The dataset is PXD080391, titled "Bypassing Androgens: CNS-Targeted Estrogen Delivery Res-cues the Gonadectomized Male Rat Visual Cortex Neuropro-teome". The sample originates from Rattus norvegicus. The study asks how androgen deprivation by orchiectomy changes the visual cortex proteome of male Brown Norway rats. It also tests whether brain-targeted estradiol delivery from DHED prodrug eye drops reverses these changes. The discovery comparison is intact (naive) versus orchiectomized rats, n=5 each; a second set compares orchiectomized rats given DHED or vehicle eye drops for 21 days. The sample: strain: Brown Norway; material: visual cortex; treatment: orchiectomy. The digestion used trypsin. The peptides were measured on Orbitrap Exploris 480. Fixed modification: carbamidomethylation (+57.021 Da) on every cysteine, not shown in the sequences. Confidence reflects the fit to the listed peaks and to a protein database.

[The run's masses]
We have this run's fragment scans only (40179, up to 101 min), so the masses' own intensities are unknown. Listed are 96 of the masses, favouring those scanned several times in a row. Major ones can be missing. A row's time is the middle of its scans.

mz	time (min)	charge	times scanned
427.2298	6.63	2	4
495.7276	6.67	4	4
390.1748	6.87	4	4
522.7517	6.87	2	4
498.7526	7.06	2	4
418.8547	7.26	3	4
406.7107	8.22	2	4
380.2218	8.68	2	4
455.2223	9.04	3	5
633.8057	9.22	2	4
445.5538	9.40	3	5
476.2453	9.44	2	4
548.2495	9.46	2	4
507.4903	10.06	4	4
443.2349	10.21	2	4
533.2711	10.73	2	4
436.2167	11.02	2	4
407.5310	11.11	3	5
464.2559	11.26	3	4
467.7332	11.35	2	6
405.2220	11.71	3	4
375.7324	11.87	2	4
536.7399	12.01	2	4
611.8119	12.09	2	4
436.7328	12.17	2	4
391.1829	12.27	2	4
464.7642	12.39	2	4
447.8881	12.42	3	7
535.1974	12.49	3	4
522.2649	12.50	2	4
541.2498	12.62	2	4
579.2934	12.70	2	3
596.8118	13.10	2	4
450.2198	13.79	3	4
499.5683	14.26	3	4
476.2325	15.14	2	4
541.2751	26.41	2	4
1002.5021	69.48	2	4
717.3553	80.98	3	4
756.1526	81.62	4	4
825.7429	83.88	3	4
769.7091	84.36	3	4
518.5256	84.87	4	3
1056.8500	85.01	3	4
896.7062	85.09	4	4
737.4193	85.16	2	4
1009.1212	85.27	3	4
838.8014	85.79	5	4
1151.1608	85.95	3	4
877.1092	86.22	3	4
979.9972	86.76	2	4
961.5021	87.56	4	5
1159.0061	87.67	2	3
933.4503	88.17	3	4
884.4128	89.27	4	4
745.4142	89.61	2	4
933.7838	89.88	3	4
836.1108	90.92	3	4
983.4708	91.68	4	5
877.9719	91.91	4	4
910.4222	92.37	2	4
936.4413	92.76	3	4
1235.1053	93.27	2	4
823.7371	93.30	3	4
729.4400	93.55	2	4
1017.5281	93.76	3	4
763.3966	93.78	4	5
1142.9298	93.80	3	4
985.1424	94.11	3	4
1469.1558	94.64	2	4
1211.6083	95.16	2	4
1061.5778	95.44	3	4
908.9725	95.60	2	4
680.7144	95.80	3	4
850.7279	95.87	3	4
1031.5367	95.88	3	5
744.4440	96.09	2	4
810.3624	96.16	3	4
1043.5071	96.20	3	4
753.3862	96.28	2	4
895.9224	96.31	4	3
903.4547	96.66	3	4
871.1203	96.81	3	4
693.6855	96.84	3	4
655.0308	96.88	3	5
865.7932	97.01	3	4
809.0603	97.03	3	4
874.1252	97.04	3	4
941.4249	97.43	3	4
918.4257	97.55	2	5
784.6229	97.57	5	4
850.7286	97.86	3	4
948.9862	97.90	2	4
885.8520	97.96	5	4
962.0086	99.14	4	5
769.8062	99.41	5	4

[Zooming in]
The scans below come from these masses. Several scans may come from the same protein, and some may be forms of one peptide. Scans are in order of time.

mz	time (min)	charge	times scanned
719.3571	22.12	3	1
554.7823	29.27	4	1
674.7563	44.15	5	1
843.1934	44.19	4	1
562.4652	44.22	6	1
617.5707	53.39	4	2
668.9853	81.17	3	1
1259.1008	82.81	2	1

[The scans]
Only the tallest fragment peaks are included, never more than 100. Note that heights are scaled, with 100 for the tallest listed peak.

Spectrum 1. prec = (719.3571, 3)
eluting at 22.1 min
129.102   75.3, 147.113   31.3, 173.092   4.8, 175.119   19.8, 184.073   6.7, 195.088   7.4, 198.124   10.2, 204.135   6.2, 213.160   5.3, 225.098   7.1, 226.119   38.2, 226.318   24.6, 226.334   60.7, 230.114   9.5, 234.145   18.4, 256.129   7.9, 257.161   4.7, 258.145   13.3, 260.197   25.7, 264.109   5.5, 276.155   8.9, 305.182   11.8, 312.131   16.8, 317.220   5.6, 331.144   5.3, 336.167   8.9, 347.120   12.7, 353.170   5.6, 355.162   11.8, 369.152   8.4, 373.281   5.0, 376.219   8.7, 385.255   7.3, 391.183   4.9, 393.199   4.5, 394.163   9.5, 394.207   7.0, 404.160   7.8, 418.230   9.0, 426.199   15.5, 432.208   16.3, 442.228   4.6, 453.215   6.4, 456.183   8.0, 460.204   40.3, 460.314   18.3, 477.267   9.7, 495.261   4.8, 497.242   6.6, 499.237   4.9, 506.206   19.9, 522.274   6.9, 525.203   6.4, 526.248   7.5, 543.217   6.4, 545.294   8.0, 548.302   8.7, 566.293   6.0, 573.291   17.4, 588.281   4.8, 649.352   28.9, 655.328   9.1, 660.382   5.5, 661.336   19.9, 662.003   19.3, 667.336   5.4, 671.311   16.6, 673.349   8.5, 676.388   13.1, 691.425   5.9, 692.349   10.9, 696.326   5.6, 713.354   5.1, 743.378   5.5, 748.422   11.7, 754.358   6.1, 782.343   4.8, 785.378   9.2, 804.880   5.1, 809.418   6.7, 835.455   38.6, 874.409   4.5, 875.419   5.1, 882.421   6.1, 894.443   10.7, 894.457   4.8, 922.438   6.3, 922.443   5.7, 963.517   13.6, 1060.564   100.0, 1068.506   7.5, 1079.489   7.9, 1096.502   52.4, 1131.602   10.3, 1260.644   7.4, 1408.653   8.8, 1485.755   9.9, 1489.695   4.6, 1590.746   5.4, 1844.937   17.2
Labelled peaks:
- y1-H2O, 129.102
- y1, 147.113
- internal TA, 173.092
- internal HG, 195.088
- internal PQ-CO, 198.124
- internal SH, 225.098
- internal PQ, 226.119
- internal AAS, 230.114
- y2, 234.145
- y3, 305.182
- b3, 312.131
- internal PQE, 355.162
- b4, 369.152
- y4, 376.219
- y9++, 418.230
- internal PQEA, 426.199
- b5, 456.183
- y5, 477.267
- y11-NH3++, 522.274
- b6-H2O, 525.203
- b6, 543.217
- y6, 548.302
- b12-H2O++, 588.281
- y7, 649.352
- y20+++, 661.336
- b7, 671.311
- parent-H2O+++, 713.354
- y15++, 743.378
- y8, 748.422
- b15++, 754.358
- b16++, 804.880
- y9, 835.455
- b18-NH3++, 882.421
- y18++, 894.457
- y10, 963.517
- y11, 1060.564
- a11, 1068.506
- b11, 1096.502
- y12, 1131.602
- y13, 1260.644
- b14, 1408.653
- y15, 1485.755
- b15-H2O, 1489.695
- b16-H2O, 1590.746
- y19, 1844.937
Ranking:
1. SSHGSSKPQEAPQSVTATAASK (0.99)

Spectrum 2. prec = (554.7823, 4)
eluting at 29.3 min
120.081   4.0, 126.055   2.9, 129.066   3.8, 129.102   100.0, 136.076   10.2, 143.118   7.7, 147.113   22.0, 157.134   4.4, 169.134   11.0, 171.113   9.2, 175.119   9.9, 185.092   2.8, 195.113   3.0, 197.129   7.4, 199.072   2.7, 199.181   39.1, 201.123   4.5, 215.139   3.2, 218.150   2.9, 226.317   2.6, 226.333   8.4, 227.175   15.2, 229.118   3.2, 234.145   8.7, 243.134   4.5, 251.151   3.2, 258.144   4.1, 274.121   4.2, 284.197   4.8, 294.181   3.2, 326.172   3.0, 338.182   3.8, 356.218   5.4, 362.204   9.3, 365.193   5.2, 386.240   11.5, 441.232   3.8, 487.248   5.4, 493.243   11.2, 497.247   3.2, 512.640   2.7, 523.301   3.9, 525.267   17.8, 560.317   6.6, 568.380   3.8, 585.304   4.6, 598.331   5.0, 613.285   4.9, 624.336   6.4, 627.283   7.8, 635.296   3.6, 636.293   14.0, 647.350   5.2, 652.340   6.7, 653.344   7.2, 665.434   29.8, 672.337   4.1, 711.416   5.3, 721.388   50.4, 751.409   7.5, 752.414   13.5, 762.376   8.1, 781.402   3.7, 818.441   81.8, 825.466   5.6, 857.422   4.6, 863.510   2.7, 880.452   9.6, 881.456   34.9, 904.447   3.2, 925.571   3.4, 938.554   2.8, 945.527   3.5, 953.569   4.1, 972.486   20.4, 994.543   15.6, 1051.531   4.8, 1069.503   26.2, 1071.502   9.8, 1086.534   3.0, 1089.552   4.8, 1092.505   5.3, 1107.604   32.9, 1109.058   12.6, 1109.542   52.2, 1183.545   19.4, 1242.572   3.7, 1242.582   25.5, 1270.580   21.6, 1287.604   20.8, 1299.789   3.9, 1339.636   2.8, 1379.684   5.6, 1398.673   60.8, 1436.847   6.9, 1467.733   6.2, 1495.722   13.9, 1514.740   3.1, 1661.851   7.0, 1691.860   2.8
Labelled peaks:
- y1-H2O, 129.102
- immonium Y, 136.076
- y1, 147.113
- y2, 234.145
- internal PPV, 294.181
- y4, 362.204
- y5, 525.267
- internal PPVYGA, 585.304
- y6, 624.336
- b11-NH3++, 627.283
- y7, 721.388
- y8, 818.441
- b7, 857.422
- b9, 1069.503
- b10, 1183.545
- a11, 1242.582
- b11, 1270.580
- b12, 1398.673
- a13, 1467.733
- b13, 1495.722
- b15, 1691.860
Ranking:
1. RPMGQMRPDNSKPPVYGASK (0.99)
Likely interfering peptide: LLEVEHPAAK/2 at m/z 553.81, with y2 218.150, b2 227.175, b3 356.218, y4 386.240, y5 523.301, y6 652.340, y7 751.409, y8 880.452

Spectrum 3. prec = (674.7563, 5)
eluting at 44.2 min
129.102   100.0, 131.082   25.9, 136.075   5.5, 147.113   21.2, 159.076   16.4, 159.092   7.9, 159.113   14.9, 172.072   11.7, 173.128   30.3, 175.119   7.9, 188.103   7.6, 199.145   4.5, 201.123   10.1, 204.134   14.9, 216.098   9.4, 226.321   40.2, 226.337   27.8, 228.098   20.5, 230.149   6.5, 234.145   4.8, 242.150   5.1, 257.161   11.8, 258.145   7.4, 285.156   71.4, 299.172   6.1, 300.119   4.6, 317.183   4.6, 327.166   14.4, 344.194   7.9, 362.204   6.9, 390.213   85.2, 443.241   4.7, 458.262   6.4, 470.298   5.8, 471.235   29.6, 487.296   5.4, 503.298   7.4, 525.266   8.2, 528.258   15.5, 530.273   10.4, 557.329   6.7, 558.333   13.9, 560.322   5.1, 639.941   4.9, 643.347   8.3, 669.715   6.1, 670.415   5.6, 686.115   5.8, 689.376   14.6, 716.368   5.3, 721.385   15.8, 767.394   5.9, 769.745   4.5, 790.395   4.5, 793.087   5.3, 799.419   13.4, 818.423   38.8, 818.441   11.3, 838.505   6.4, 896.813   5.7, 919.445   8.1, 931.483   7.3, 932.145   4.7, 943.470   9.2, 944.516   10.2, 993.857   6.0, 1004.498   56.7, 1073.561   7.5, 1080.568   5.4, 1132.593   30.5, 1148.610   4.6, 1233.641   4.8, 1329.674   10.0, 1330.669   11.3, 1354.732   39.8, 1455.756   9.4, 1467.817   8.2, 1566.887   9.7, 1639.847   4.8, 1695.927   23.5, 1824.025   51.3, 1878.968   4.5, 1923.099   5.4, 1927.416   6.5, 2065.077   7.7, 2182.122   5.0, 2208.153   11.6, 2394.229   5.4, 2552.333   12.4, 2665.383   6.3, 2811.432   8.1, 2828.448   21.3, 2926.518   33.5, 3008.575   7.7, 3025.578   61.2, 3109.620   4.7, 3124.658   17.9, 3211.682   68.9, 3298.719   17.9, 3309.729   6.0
Compared with scan 2, the neutral mass is about 1153.65 Da heavier. The peaks in common include that scan's y1, y2, y4, y5, y7 and y8. Shifted by that mass: that scan's b12 to 2552.333 (b24 here).
Labelled peaks:
- y1-H2O, 129.102
- a2, 131.082
- immonium Y, 136.075
- y1, 147.113
- b2, 159.076
- internal GAS, 216.098
- b3-H2O, 228.098
- y2, 234.145
- b4-H2O, 327.166
- y4-H2O, 344.194
- y4, 362.204
- y5, 525.266
- y7, 721.385
- y8, 818.441
- b24, 2552.333
- y24-H2O, 2665.383
- b27-NH3, 2828.448
- y27, 2926.518
- b28, 3008.575
- y28, 3025.578
- y29, 3124.658
- y30, 3211.682
- y31, 3298.719
Ranking:
1. ASSVVVSGTPIRRPMGQMRPDNSKPPVYGASK (0.90)
Likely interfering peptide: TVKEVLPALEGNKEQIQK/3 at m/z 675.38, with b2 201.123, b4 458.262, b5 557.329, b6 670.415, b8 838.505, y8 944.516, y9 1073.561, y12 1354.732, y13 1467.817, y14 1566.887, y15 1695.927, y16 1824.025, y17 1923.099

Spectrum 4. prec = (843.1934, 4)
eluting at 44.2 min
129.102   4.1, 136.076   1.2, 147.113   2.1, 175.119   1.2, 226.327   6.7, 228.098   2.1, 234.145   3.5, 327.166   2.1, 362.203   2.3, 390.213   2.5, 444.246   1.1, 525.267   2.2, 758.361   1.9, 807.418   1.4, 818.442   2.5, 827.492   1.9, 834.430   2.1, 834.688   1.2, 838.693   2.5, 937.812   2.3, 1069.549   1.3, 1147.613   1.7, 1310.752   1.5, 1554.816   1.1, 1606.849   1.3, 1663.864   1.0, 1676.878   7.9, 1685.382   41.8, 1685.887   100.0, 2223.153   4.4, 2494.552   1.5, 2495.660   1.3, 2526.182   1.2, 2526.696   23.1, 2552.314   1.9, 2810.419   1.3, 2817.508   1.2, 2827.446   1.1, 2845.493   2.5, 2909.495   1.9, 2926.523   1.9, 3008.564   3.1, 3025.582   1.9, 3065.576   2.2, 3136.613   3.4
The same neutral mass as scan 3, in a different charge state and at about the same time. The peaks in common include that scan's b28, y1, y2, y4, y5, y8, y27 and y28.
Labelled peaks:
- y1-H2O, 129.102
- immonium Y, 136.076
- y1, 147.113
- b3-H2O, 228.098
- y2, 234.145
- b4-H2O, 327.166
- y4, 362.203
- b5, 444.246
- y5, 525.267
- y8, 818.442
- parent-H2O++++, 838.693
- y11, 1147.613
- b13, 1310.752
- parent++, 1685.382
- parent++ M+1, 1685.887
- b21, 2223.153
- b24, 2552.314
- y26-NH3, 2810.419
- a27, 2817.508
- y26, 2827.446
- b27, 2845.493
- y27-NH3, 2909.495
- y27, 2926.523
- b28, 3008.564
- y28, 3025.582
- b29, 3065.576
- b30, 3136.613
Ranking:
1. ASSVVVSGTPIRRPMGQMRPDNSKPPVYGASK (0.90)

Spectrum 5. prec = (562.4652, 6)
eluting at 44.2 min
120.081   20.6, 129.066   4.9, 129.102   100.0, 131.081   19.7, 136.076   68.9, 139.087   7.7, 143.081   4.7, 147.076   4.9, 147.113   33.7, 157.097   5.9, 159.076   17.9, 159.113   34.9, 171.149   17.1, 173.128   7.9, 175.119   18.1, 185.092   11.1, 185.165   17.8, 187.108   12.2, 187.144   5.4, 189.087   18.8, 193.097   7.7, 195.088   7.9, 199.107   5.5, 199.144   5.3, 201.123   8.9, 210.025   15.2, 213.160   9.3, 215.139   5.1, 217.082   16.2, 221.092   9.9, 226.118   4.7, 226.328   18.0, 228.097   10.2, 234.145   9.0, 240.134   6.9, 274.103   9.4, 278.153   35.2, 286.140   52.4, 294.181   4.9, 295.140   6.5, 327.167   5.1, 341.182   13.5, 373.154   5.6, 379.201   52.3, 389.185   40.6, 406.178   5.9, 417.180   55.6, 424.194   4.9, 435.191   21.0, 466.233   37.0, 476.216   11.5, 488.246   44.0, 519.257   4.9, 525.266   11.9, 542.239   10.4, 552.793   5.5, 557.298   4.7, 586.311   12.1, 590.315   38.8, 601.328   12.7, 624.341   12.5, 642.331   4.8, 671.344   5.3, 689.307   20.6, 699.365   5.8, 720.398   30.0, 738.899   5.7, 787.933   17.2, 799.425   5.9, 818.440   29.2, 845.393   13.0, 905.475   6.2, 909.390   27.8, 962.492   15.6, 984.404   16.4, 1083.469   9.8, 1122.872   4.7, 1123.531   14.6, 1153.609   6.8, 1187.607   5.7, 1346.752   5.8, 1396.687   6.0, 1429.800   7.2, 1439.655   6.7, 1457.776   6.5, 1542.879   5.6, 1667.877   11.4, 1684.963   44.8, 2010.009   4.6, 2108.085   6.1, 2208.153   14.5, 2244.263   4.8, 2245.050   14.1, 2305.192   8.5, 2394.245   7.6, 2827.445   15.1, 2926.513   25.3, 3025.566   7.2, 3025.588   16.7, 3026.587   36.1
The same neutral mass as scan 3, at another charge and at about the same time. Shared peaks include that scan's b2, y1, y2, y5, y8, y27 and y28.
Labelled peaks:
- y1-H2O, 129.102
- a2, 131.081
- immonium Y, 136.076
- y1, 147.113
- b2, 159.076
- b3-H2O, 228.097
- y2, 234.145
- b4-H2O, 327.167
- y5, 525.266
- y6, 624.341
- y13-H2O++, 671.344
- y8, 818.440
- y26, 2827.445
- y27, 2926.513
- y28, 3025.588
- y28 M+1, 3026.587
Ranking:
1. ASSVVVSGTPIRRPMGQMRPDNSKPPVYGASK (0.90)

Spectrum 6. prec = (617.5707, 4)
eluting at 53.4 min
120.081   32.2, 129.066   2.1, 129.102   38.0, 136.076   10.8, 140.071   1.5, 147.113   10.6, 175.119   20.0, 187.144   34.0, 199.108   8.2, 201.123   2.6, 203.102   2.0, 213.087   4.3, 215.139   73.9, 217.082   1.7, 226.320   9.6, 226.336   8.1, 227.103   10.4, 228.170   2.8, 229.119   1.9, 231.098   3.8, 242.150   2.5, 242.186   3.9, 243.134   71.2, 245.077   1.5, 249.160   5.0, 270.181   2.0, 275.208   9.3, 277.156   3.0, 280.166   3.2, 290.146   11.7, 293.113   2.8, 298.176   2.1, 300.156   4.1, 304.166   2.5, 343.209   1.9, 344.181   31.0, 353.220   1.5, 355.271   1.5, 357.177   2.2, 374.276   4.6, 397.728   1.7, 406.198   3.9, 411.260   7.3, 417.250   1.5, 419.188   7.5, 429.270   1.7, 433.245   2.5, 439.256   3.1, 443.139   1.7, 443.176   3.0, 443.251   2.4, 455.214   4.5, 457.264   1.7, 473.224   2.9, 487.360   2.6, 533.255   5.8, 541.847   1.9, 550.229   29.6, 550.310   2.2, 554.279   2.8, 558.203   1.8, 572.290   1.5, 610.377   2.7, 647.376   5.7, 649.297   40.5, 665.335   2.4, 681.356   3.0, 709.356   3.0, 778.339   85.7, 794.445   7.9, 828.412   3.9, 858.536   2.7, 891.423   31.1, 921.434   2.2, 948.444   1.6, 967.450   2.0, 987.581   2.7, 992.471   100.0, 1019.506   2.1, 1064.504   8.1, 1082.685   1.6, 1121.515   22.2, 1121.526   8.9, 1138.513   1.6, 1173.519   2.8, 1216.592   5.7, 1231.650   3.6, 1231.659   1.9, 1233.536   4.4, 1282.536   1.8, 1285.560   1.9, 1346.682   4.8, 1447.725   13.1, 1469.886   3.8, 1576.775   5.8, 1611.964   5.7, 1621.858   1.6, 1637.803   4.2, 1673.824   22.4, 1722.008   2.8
Labelled peaks: no ion series assigned
Ranking: no peptide assigned

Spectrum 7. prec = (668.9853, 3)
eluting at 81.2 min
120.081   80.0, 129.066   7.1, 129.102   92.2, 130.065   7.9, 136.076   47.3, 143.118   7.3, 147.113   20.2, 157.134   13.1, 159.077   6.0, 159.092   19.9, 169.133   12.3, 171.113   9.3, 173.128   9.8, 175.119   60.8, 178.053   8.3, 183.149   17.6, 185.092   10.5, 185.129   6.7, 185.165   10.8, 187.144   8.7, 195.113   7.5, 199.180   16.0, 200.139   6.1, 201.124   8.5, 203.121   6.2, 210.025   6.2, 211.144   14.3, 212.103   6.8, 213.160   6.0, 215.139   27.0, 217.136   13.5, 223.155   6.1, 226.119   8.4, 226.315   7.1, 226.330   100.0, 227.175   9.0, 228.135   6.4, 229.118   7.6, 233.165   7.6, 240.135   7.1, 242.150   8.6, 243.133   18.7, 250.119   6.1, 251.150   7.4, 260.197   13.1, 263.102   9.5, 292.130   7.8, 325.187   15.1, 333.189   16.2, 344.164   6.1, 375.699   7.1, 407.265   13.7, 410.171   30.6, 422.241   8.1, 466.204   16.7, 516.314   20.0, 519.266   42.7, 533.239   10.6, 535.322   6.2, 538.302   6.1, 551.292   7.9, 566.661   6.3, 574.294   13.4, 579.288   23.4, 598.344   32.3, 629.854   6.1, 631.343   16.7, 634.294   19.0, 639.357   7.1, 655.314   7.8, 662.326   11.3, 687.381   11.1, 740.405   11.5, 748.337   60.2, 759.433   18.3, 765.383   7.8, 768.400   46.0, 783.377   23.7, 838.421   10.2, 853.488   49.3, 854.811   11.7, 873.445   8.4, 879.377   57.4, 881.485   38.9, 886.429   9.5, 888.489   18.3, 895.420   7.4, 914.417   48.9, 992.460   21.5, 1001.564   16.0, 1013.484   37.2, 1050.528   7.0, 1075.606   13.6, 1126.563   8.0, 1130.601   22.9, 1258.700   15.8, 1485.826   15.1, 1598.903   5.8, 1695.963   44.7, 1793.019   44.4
Labelled peaks:
- immonium F, 120.081
- immonium W, 159.092
- y1, 175.119
- y3, 333.189
- b4, 466.204
- y4, 519.266
- a5, 551.292
- b5, 579.288
- y5, 634.294
- y6, 748.337
- b7, 783.377
- y7, 879.377
- a8, 886.429
- b8, 914.417
- y8, 992.460
- b9, 1013.484
- b10, 1126.563
Ranking:
1. AQEHIFGMVLMNDWSAR (0.99)

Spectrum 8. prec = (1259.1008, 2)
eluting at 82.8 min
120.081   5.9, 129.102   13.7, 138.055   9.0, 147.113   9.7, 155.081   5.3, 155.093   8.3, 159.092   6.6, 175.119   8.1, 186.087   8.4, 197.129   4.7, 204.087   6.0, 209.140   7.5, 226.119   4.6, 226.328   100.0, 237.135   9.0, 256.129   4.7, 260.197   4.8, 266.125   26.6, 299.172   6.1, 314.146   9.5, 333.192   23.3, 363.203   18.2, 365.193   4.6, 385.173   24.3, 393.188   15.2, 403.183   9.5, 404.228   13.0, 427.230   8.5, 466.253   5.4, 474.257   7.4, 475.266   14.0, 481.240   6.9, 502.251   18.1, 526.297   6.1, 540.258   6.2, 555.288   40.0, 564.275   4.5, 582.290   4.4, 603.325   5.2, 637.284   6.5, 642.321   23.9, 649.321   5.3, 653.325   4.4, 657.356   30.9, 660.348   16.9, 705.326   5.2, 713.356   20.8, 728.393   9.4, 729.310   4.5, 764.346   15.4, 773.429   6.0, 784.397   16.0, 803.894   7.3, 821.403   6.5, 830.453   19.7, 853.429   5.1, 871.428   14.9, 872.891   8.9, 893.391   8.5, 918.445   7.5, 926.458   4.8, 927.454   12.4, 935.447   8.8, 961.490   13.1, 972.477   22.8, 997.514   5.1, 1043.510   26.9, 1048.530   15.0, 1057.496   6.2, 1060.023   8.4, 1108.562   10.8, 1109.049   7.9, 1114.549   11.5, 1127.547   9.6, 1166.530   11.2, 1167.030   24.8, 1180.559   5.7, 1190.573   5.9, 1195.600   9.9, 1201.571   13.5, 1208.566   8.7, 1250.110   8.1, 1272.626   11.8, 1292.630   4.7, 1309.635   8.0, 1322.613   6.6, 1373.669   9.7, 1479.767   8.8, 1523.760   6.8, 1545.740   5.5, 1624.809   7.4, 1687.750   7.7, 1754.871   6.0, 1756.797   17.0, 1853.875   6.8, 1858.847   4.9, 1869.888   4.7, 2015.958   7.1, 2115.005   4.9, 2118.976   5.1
Labelled peaks:
- immonium F, 120.081
- y1-H2O, 129.102
- y1, 147.113
- immonium W, 159.092
- b2, 266.125
- internal LGQ, 299.172
- y2, 333.192
- internal QHV, 365.193
- b3-H2O, 385.173
- b3, 403.183
- y3, 404.228
- a4, 474.257
- y4, 475.266
- b4, 502.251
- y5, 603.325
- b5, 649.321
- y6, 660.348
- b12++, 705.326
- b6, 764.346
- y7, 773.429
- y8, 830.453
- b15++, 872.891
- b7, 893.391
- y9, 961.490
- b19++, 1057.496
- y10, 1108.562
- y21++, 1190.573
- y11, 1195.600
- b10, 1208.566
- y12, 1309.635
- b11, 1322.613
- y14, 1523.760
- y15, 1624.809
- b14, 1687.750
- y18, 2015.958
- y19, 2115.005
Ranking:
1. HQHVFDETTLNSFMGLGQAAWK (0.99)
Likely interfering peptide: GQQLVMMPNKHNVEVLGILSDDVETDSVAPGENLK/3 at m/z 1259.63, with b2 186.087, y2 260.197, b3 314.146, b4 427.230, b5 526.297, y6 657.356, y7 728.393

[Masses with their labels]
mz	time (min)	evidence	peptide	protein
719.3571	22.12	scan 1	SSHGSSKPQEAPQSVTATAASK	Nbea
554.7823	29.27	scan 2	RPMGQMRPDNSKPPVYGASK	Fah
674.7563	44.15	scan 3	ASSVVVSGTPIRRPMGQMRPDNSKPPVYGASK	Fah
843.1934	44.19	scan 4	ASSVVVSGTPIRRPMGQMRPDNSKPPVYGASK	Fah
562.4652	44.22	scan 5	ASSVVVSGTPIRRPMGQMRPDNSKPPVYGASK	Fah
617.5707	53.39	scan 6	no label	-
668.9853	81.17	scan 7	AQEHIFGMVLMNDWSAR	Fah
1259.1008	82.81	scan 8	HQHVFDETTLNSFMGLGQAAWK	Fah

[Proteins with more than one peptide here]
- Scans 2, 3, 4, 5, 7 and 8: 4 peptides of Fumarylacetoacetase (Fah, P25093). These scans cover residues 58-79, 163-194 and 221-237 of its 419 residues.